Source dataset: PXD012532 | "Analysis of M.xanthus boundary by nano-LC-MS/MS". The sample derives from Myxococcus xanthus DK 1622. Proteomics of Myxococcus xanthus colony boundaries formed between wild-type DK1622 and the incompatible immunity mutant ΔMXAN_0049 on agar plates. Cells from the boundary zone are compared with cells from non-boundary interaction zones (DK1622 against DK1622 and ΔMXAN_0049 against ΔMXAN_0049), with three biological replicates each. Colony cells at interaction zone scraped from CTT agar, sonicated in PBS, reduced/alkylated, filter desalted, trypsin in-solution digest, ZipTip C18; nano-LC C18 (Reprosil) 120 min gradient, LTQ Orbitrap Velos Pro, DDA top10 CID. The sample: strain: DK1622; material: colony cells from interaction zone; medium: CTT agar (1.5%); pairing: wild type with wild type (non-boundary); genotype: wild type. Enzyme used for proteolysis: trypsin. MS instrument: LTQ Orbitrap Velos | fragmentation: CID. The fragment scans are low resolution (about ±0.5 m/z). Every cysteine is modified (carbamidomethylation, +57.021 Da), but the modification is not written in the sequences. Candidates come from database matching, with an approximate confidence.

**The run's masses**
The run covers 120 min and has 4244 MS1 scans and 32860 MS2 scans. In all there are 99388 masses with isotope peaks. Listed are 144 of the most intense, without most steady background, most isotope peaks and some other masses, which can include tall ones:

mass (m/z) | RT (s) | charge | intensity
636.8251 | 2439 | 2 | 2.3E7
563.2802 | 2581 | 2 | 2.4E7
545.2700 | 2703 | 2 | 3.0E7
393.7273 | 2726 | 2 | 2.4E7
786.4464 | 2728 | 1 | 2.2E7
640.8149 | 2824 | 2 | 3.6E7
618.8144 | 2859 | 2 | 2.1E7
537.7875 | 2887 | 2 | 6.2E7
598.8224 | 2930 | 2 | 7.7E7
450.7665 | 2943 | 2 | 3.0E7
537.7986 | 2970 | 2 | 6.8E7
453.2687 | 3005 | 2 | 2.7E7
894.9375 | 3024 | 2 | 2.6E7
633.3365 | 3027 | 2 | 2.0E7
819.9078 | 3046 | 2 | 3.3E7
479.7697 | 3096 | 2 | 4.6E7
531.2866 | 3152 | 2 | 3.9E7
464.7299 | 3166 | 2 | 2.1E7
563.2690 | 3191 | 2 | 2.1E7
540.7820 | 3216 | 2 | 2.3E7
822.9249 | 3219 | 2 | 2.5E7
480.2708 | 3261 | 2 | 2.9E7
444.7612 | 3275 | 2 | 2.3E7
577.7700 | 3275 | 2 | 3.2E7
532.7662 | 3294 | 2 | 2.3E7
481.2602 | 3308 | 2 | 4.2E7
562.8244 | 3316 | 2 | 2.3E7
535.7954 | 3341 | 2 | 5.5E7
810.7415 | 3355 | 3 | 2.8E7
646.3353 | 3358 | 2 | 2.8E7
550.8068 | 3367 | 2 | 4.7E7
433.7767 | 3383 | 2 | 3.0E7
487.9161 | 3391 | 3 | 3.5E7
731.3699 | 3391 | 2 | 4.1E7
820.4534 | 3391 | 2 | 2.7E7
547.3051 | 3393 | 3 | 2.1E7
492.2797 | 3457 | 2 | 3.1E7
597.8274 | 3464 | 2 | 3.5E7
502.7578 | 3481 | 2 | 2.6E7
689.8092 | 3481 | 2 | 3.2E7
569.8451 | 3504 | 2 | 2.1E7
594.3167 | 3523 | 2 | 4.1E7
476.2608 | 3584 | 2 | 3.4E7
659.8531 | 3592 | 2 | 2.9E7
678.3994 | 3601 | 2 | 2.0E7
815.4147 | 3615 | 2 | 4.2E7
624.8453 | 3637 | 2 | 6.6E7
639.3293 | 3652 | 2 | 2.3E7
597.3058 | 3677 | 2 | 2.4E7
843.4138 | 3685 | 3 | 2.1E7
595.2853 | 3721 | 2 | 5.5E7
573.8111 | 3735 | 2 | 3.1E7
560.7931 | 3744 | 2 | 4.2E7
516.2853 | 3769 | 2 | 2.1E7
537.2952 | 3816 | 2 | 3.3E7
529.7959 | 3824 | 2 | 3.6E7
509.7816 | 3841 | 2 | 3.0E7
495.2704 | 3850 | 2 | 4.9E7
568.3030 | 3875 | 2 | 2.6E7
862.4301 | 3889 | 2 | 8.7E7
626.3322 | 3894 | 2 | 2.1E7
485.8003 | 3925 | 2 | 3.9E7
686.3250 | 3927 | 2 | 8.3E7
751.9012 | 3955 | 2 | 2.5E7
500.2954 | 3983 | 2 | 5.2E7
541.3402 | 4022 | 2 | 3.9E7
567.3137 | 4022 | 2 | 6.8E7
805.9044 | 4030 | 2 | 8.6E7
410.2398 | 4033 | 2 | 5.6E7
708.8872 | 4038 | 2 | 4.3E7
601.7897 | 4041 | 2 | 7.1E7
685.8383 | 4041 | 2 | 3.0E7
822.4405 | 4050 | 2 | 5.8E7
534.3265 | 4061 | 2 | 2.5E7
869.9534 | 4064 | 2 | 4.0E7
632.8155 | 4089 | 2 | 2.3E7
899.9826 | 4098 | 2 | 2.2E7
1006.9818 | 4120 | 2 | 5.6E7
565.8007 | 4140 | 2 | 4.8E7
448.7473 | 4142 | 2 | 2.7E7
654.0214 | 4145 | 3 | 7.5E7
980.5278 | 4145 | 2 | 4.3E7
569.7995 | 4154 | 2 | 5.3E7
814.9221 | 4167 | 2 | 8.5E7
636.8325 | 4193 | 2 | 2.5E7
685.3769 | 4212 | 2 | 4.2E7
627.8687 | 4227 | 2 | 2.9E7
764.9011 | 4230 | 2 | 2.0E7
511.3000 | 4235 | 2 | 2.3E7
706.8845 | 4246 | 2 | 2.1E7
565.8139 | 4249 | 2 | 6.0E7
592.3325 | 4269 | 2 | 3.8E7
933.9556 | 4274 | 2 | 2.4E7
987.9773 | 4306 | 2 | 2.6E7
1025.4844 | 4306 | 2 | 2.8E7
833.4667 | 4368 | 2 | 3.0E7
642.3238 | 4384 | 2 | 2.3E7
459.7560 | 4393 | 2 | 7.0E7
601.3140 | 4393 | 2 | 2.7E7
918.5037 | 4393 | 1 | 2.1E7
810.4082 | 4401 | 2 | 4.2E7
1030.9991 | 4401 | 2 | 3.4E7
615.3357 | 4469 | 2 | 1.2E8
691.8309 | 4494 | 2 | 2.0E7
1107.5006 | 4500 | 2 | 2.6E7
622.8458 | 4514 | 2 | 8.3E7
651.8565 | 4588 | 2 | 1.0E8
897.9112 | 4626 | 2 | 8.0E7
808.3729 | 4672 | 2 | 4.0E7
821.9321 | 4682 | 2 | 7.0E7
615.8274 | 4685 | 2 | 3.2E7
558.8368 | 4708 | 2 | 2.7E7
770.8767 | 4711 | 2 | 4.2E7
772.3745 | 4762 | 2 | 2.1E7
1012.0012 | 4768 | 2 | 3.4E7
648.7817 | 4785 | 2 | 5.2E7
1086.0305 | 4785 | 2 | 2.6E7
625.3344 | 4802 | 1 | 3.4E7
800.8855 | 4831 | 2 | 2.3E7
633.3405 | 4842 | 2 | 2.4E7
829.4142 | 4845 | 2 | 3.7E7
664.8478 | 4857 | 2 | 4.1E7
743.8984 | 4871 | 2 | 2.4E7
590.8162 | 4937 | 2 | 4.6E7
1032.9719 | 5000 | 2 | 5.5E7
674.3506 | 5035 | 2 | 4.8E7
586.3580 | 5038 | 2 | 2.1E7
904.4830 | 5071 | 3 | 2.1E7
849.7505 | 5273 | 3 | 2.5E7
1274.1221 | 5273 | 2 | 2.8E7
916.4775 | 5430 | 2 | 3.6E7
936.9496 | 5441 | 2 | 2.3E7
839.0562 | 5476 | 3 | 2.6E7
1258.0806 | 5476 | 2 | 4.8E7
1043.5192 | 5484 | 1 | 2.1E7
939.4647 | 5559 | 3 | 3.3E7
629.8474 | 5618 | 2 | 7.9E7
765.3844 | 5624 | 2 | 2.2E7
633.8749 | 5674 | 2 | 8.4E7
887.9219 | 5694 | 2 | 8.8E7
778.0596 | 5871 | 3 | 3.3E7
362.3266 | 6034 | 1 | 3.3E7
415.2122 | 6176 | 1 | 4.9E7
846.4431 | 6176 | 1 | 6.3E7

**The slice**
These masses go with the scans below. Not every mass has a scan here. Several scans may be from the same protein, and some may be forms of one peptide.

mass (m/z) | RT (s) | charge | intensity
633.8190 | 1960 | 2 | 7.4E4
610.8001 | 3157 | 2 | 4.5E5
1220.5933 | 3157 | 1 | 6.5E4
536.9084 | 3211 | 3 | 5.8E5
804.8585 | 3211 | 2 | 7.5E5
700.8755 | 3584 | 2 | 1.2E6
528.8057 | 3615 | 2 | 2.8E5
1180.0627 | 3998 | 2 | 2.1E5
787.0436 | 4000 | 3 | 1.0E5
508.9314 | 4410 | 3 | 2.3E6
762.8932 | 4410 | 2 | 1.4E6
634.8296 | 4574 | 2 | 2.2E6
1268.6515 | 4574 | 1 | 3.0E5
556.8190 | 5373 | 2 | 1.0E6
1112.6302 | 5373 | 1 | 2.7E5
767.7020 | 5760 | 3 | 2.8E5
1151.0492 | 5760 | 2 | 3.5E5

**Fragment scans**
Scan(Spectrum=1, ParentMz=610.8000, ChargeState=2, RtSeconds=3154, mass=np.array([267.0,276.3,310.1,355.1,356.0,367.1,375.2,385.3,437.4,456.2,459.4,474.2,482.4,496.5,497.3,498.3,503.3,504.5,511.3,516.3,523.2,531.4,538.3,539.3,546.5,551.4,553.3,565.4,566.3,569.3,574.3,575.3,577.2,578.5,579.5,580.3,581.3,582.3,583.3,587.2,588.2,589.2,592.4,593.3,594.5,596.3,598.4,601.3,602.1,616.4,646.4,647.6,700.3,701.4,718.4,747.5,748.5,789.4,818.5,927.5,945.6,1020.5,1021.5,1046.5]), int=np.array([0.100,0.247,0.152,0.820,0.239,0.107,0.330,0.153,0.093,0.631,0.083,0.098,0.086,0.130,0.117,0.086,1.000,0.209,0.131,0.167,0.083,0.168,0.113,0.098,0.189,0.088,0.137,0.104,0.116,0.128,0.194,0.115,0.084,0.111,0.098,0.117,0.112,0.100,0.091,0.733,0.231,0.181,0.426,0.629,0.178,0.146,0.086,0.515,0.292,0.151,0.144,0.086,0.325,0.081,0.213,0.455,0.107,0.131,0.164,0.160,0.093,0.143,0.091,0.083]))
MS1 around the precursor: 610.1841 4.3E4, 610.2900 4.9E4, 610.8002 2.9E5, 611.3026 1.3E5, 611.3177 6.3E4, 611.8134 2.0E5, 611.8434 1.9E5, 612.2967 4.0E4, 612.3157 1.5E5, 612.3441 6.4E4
Call: EASDAMIQVTR
Estimated confidence: confident
Also possible: none
Peak annotations:
  276.3 y2
  375.2 y3
  385.3 b4-H2O
  456.2 b5-H2O
  474.2 b5
  503.3 y4
  504.5 y4 13C
  546.5 y10 2+
  598.4 y5-H2O
  601.3 precursor-H2O 2+
  616.4 y5
  700.3 b7-H2O
  701.4 b7-H2O 13C
  718.4 b7
  747.5 y6
  748.5 y6 13C
  818.5 y7
  927.5 b9-H2O
  945.6 b9
  1020.5 y9
  1021.5 y9 13C
  1046.5 b10

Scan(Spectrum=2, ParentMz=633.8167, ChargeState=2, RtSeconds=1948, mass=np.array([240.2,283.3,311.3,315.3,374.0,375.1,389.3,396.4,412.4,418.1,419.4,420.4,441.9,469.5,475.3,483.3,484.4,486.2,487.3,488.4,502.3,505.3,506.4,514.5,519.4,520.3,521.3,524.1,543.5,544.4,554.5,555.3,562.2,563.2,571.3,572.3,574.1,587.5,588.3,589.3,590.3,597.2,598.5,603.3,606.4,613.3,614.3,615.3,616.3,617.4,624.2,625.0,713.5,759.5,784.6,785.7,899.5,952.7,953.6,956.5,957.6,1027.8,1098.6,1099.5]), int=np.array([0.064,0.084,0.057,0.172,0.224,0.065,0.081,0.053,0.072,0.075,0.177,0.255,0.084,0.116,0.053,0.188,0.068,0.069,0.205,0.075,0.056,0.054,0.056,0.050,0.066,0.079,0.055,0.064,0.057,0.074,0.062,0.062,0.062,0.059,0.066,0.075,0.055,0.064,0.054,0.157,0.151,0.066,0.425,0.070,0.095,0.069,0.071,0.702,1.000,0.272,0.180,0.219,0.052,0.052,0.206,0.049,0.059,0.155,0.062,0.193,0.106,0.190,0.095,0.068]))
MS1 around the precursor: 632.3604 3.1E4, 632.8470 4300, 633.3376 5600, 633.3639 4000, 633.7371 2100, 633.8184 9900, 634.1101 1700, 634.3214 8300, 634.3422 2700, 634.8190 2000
Call: APAAGDTEAPAPAK
Estimated confidence: confident
Also possible: none
Peak annotations:
  240.2 b3
  283.3 a4
  311.3 b4
  315.3 y3
  483.3 b6 or y5
  514.5 y11 2+
  554.5 y6
  598.5 y13 2+
  625.0 precursor-H2O 2+
  713.5 b8
  784.6 y8 or b9
  899.5 y9
  952.7 b11
  953.6 b11 13C
  956.5 y10
  957.6 y10 13C
  1027.8 y11
  1098.6 y12
  1099.5 y12 13C

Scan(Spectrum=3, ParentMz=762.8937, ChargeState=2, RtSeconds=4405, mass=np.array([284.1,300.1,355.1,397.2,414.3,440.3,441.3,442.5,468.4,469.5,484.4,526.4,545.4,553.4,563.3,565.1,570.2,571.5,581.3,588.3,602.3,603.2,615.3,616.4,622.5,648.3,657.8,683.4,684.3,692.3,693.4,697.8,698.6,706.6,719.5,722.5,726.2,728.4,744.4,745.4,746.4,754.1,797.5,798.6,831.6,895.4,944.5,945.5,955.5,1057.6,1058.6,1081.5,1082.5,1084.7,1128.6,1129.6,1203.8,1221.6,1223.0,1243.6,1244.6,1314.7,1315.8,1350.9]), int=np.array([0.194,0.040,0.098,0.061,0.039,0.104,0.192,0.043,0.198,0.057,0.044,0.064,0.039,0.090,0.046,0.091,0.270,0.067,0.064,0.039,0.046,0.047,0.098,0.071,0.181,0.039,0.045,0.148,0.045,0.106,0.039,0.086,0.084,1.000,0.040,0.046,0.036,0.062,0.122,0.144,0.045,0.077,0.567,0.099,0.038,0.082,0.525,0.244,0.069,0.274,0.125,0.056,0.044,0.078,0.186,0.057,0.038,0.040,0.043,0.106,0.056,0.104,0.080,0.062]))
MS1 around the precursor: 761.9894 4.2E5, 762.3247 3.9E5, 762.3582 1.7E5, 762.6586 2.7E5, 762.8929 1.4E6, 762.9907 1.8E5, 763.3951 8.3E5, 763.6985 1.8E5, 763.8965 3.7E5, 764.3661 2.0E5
Call: IPADALFNIEHER
Estimated confidence: confident
Also possible: none
Peak annotations:
  397.2 b4
  440.3 a5
  441.3 y3
  468.4 b5
  469.5 b5 13C
  553.4 a6 or y4-NH3
  563.3 b6-H2O
  565.1 y9 2+
  570.2 y4
  581.3 b6
  622.5 y10 2+
  657.8 y11 2+
  683.4 y5
  684.3 y5 13C
  706.6 y12 2+
  728.4 b7
  797.5 y6
  798.6 y6 13C
  944.5 y7
  945.5 y7 13C
  955.5 b9
  1057.6 y8
  1058.6 y8 13C
  1084.7 b10
  1128.6 y9
  1129.6 y9 13C
  1203.8 b11-H2O
  1221.6 b11
  1243.6 y10
  1244.6 y10 13C
  1314.7 y11
  1315.8 y11 13C

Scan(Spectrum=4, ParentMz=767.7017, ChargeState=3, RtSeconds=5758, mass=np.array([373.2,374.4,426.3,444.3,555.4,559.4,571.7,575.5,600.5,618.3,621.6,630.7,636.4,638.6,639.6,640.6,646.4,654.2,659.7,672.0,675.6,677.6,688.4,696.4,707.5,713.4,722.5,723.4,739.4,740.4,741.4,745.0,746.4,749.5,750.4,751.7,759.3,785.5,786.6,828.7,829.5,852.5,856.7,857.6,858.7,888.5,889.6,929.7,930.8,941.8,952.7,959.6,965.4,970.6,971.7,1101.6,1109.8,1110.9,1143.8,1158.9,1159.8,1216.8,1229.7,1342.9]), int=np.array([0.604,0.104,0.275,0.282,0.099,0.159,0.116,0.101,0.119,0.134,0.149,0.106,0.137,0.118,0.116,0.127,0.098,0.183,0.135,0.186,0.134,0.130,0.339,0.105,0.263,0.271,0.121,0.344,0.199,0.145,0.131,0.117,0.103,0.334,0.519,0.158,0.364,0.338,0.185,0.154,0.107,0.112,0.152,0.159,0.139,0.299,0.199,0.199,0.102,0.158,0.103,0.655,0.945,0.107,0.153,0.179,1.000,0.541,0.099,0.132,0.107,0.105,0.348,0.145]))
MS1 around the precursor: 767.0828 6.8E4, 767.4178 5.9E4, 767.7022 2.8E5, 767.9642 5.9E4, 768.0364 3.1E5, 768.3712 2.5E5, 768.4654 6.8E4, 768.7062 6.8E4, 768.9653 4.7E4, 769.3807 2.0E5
Call: LDDQQLGSLMGAIAEAEDAPEK
Estimated confidence: confident
Also possible: none
Peak annotations:
  373.2 y3
  374.4 y3 13C
  426.3 y4-H2O
  444.3 y4
  559.4 y5
  672.0 b13 2+
  688.4 y6
  696.4 b6-NH3
  707.5 b14 2+
  713.4 b6
  759.3 y7
  857.6 b8
  888.5 y8
  889.6 y8 13C
  929.7 b18 2+
  959.6 y9
  965.4 b19 2+
  970.6 b9 or y19-H2O 2+
  1101.6 b10
  1229.7 b12
  1342.9 b13

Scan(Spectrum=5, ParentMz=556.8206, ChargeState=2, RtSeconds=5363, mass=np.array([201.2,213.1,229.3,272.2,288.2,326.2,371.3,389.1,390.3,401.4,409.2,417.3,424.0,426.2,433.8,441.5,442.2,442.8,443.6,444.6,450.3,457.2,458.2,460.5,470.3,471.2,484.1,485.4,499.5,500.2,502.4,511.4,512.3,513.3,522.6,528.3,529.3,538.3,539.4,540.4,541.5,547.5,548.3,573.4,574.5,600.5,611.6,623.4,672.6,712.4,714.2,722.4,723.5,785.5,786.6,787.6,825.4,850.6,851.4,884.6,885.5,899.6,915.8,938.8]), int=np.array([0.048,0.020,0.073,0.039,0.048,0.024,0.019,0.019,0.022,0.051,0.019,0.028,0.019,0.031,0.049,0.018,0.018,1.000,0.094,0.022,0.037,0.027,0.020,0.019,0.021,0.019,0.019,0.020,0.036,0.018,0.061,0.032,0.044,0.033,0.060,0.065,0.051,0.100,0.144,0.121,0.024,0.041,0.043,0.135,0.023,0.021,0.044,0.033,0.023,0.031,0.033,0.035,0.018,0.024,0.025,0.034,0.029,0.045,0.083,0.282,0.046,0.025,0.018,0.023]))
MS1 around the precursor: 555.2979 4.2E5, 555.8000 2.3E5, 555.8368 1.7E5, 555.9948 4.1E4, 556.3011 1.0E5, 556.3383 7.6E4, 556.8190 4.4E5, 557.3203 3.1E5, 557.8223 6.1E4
Call: DLPDVATLLR
Estimated confidence: confident
Also possible: none
Peak annotations:
  201.2 a2
  229.3 b2
  326.2 b3
  401.4 y3
  442.8 y8 2+
  502.4 y4
  512.3 a5
  540.4 b5
  541.5 b5 13C
  573.4 y5
  574.5 y5 13C
  672.6 y6
  712.4 b7
  787.6 y7
  825.4 b8
  884.6 y8
  885.5 y8 13C

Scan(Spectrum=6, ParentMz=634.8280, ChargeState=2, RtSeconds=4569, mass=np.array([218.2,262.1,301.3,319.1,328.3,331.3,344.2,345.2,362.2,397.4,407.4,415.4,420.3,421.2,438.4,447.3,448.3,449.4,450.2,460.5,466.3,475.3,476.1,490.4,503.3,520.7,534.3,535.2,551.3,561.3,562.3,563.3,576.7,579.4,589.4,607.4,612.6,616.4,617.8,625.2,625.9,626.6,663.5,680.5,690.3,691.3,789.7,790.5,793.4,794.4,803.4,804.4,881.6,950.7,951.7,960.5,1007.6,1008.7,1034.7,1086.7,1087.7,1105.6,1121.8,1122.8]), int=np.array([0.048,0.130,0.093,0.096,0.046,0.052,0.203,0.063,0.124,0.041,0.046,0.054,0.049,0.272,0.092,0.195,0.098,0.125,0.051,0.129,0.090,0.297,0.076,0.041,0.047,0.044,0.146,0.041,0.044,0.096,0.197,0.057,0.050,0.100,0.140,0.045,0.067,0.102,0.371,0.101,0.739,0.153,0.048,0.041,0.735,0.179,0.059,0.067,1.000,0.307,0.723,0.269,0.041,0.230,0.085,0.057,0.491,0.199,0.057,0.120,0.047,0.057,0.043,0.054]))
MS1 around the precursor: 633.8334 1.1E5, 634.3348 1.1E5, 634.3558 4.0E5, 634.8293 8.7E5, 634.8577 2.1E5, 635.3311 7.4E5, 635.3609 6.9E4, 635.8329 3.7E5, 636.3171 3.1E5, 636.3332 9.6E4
Call: FNGFITEELAK
Estimated confidence: confident
Also possible: none
Peak annotations:
  218.2 y2
  262.1 b2
  301.3 b3-H2O
  319.1 b3
  331.3 y3
  438.4 a4
  449.4 b4-NH3
  460.5 y4
  466.3 b4
  551.3 a5
  561.3 b5-H2O or y10 2+
  562.3 b5-NH3
  563.3 b5-NH3 13C
  579.4 b5
  589.4 y5
  625.9 precursor-H2O 2+
  680.5 b6
  690.3 y6
  691.3 y6 13C
  803.4 y7
  804.4 y7 13C
  950.7 y8
  951.7 y8 13C
  1007.6 y9
  1008.7 y9 13C
  1105.6 b10-NH3
  1122.8 b10

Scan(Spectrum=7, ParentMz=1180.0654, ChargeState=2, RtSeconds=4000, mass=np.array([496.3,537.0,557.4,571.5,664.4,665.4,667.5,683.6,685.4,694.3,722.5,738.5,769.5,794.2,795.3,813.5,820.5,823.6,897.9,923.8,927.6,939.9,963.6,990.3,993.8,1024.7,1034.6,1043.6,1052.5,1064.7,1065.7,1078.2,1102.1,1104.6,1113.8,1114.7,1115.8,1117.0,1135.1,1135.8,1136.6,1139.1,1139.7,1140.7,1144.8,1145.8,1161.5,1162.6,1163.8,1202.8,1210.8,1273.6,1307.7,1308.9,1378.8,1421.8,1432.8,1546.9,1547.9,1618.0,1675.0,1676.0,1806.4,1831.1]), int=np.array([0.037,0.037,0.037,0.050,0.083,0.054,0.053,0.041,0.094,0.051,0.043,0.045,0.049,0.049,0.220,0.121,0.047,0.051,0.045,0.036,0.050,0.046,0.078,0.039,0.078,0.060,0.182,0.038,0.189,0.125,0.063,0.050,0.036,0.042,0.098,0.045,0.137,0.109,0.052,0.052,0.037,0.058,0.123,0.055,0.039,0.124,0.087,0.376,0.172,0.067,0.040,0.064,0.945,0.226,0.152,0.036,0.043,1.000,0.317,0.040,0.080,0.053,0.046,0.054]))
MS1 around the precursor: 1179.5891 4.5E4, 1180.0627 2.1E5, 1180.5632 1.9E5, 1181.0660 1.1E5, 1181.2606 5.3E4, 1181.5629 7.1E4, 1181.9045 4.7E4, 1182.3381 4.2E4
Call: GFYADTSAPAAPAPDLERPSAPAS
Estimated confidence: fairly confident
Also possible: none
Peak annotations:
  667.5 y7-H2O
  685.4 y7
  795.3 b8-H2O
  813.5 b8
  927.6 y9
  1034.6 b11-H2O
  1052.5 b11
  1078.2 y22 2+
  1139.7 y11
  1140.7 y11 13C
  1210.8 y12
  1307.7 y13
  1308.9 y13 13C
  1378.8 y14
  1546.9 y16
  1547.9 y16 13C
  1618.0 y17
  1675.0 b17
  1676.0 b17 13C
  1831.1 b18

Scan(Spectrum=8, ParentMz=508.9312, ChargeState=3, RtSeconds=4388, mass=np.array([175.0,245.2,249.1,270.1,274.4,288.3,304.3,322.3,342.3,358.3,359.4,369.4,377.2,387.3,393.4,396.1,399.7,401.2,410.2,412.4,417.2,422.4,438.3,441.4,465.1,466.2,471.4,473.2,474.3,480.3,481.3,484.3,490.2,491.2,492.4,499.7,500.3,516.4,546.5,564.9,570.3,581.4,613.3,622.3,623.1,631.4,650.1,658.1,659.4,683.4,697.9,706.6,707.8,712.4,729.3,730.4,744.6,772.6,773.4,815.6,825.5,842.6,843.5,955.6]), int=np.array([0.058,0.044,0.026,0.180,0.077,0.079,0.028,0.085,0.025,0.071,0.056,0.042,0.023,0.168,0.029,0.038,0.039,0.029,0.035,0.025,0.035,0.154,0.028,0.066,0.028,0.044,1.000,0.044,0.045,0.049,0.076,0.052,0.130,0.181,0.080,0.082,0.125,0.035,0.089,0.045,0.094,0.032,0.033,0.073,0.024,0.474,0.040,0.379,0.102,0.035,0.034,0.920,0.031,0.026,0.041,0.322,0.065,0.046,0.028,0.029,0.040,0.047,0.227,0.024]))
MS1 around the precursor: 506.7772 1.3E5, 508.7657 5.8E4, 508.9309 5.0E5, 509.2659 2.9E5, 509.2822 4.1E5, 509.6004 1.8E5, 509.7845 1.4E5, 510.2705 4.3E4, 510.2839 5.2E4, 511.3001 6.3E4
The same neutral mass as scan 3, in a different charge state and at about the same time. The peaks in common include that scan's b6, b9, y4, y5, y9 2+, y10 2+, y11 2+ and y12 2+.
Call: IPADALFNIEHER
Estimated confidence: confident
Also possible: none
Peak annotations:
  175.0 y1
  304.3 y2
  471.4 y12 3+
  564.9 y9 2+
  570.3 y4
  581.4 b6
  622.3 y10 2+
  658.1 y11 2+
  683.4 y5
  706.6 y12 2+
  955.6 b9

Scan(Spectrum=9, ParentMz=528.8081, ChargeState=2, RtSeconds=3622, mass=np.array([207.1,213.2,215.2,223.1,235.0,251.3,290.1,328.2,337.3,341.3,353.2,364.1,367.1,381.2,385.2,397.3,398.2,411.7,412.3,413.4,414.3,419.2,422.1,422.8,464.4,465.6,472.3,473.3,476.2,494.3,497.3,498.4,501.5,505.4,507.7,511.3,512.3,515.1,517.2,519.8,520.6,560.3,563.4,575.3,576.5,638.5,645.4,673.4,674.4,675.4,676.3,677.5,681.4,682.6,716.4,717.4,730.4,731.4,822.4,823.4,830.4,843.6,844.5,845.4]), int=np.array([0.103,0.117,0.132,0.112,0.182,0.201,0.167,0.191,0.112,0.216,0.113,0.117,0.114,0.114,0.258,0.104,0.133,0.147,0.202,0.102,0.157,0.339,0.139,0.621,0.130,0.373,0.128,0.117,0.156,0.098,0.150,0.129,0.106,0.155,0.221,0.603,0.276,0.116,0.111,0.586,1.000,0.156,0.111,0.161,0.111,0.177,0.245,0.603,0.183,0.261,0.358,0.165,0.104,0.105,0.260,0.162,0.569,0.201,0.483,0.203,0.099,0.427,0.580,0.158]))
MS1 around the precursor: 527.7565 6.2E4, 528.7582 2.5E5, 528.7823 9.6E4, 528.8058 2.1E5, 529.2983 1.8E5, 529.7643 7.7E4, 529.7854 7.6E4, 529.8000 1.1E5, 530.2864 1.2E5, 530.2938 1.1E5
Call: LVQAILEDR
Estimated confidence: confident
Also possible: none
Peak annotations:
  213.2 b2
  290.1 y2
  341.3 b3
  412.3 b4
  419.2 y3
  422.8 y7 2+
  472.3 y8 2+
  519.8 precursor-H2O 2+
  520.6 precursor-NH3 2+
  638.5 b6
  645.4 y5
  716.4 y6
  844.5 y7
  845.4 y7 13C

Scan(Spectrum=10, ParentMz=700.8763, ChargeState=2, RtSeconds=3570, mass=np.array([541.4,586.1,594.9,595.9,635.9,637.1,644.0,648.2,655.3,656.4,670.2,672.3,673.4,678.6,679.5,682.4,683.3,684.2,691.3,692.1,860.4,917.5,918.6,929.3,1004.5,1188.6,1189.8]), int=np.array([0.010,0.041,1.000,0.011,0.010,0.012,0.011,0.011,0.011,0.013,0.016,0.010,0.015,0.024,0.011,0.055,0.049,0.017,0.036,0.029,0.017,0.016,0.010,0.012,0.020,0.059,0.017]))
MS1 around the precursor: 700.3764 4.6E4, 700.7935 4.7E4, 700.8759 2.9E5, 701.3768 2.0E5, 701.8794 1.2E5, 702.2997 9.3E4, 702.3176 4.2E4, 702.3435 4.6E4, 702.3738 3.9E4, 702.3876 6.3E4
Call: LVPSSGPAMTAELK
Estimated confidence: fairly confident
Also possible: none
Peak annotations:
  586.1 y12-H2O 2+
  594.9 y12 2+
  691.3 b8-H2O
  1004.5 y10
  1188.6 y12
  1189.8 y12 13C

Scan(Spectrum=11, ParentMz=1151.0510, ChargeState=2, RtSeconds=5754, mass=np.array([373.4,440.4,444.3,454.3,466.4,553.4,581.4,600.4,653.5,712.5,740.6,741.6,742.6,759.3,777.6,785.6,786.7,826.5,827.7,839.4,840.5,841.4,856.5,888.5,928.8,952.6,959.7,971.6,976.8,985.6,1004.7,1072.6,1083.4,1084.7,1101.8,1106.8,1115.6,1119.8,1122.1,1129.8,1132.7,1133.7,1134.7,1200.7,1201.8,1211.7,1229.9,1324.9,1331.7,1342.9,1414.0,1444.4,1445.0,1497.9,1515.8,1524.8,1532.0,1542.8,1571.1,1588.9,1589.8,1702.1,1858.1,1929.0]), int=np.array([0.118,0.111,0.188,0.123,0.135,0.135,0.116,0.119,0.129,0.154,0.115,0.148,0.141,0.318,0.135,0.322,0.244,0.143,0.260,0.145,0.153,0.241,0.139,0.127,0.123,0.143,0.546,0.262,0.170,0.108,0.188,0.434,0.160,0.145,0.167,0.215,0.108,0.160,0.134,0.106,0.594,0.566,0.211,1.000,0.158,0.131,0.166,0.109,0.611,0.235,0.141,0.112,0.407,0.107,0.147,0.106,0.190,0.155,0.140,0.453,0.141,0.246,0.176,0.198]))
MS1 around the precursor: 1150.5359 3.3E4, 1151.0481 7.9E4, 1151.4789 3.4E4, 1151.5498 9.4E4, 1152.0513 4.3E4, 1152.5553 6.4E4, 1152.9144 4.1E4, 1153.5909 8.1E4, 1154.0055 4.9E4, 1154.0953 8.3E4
Same neutral mass as scan 4, at another charge and at about the same time. The peaks in common include that scan's b10, b12, b13, y3, y7, y8 and y9.
Call: LDDQQLGSLMGAIAEAEDAPEK
Estimated confidence: confident
Also possible: none
Peak annotations:
  373.4 y3
  444.3 y4 or a4
  454.3 b4-H2O
  600.4 b5
  759.3 y7
  839.4 b8-H2O
  840.5 b8-NH3
  888.5 y8
  952.6 b9-H2O
  959.7 y9
  1072.6 y10
  1084.7 b10-NH3
  1101.8 b10
  1200.7 y12
  1201.8 y12 13C
  1211.7 b12-H2O
  1229.9 b12
  1324.9 b13-H2O
  1331.7 y13
  1342.9 b13
  1414.0 b14
  1445.0 y14
  1524.8 b15-H2O
  1532.0 y15
  1542.8 b15
  1588.9 y16
  1589.8 y16 13C
  1702.1 y17
  1858.1 b18
  1929.0 b19

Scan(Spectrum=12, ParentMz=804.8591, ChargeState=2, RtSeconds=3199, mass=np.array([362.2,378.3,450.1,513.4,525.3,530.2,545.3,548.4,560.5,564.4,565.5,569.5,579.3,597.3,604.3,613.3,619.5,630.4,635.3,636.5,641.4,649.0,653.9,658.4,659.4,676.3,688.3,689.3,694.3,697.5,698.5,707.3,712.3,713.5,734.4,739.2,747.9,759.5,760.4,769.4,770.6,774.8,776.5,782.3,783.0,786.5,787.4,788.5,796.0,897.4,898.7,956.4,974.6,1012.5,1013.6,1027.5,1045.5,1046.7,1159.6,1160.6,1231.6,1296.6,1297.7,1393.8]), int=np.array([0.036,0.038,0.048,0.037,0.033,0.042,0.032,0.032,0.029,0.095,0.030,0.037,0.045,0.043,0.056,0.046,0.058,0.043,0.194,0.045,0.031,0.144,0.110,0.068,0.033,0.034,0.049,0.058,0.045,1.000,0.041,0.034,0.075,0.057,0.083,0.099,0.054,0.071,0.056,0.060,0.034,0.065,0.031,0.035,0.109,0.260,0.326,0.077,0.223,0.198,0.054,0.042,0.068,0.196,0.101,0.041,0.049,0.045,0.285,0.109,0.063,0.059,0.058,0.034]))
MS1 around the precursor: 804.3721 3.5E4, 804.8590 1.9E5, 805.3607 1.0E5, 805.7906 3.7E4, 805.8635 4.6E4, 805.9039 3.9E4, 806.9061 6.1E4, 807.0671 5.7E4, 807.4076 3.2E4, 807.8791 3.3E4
Call: GGTPHFDYVAGECAK
Estimated confidence: confident
Also possible: none
Peak annotations:
  378.3 y3
  564.4 y5
  565.5 y5 13C
  579.3 b6-H2O
  597.3 b6
  635.3 y6
  636.5 y6 13C
  649.0 y11 2+
  694.3 b7-H2O
  697.5 y12 2+
  712.3 b7
  734.4 y7
  747.9 y13 2+
  776.5 y14 2+
  796.0 precursor-H2O 2+
  897.4 y8
  956.4 b9-H2O
  974.6 b9
  1012.5 y9
  1013.6 y9 13C
  1027.5 b10-H2O
  1045.5 b10
  1159.6 y10
  1160.6 y10 13C
  1231.6 b12
  1296.6 y11
  1297.7 y11 13C
  1393.8 y12

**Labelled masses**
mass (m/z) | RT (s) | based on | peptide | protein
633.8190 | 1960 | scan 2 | APAAGDTEAPAPAK | Glycine betaine/L-proline ABC transporter,periplasmic substrate-binding protein (Q1DA51)
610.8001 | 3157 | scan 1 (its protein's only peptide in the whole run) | EASDAMIQVTR | Sodium:dicarboxylate symporter family protein (Q1D5L6) (rests on one peptide)
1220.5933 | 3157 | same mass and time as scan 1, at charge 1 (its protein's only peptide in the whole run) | EASDAMIQVTR | Sodium:dicarboxylate symporter family protein (Q1D5L6) (rests on one peptide)
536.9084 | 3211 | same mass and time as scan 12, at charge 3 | GGTPHFDYVAGECAK | ribH
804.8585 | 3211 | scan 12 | GGTPHFDYVAGECAK | ribH
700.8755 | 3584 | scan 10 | LVPSSGPAMTAELK | Glycine betaine/L-proline ABC transporter,periplasmic substrate-binding protein (Q1DA51)
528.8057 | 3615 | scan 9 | LVQAILEDR | Glycine betaine/L-proline ABC transporter,periplasmic substrate-binding protein (Q1DA51)
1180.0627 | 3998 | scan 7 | GFYADTSAPAAPAPDLERPSAPAS | Acyltransferase domain protein (Q1CZM1)
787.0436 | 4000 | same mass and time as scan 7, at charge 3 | GFYADTSAPAAPAPDLERPSAPAS | Acyltransferase domain protein (Q1CZM1)
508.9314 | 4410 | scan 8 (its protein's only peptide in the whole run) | IPADALFNIEHER | Amphi-Trp domain-containing protein (Q1D8S0) (rests on one peptide)
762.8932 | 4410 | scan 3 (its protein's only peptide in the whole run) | IPADALFNIEHER | Amphi-Trp domain-containing protein (Q1D8S0) (rests on one peptide)
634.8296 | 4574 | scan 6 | FNGFITEELAK | ribH
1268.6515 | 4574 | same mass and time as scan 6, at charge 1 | FNGFITEELAK | ribH
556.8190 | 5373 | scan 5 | DLPDVATLLR | Glycine betaine/L-proline ABC transporter,periplasmic substrate-binding protein (Q1DA51)
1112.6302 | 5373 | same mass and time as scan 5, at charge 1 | DLPDVATLLR | Glycine betaine/L-proline ABC transporter,periplasmic substrate-binding protein (Q1DA51)
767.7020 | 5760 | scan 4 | LDDQQLGSLMGAIAEAEDAPEK | Glycine betaine/L-proline ABC transporter,periplasmic substrate-binding protein (Q1DA51)
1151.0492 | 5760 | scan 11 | LDDQQLGSLMGAIAEAEDAPEK | Glycine betaine/L-proline ABC transporter,periplasmic substrate-binding protein (Q1DA51)

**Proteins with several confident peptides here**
- Scans 2, 4, 5, 9, 10 and 11: 5 peptides of Glycine betaine/L-proline ABC transporter,periplasmic substrate-binding protein (MXAN_2251, Q1DA51). These scans cover residues 37-50, 70-78, 190-203, 255-264 and 268-289 of its 309 residues.
- Scans 6 and 12: 2 peptides of 6,7-dimethyl-8-ribityllumazine synthase (ribH, Q1D349). These scans cover residues 23-33 and 85-99 of its 167 residues.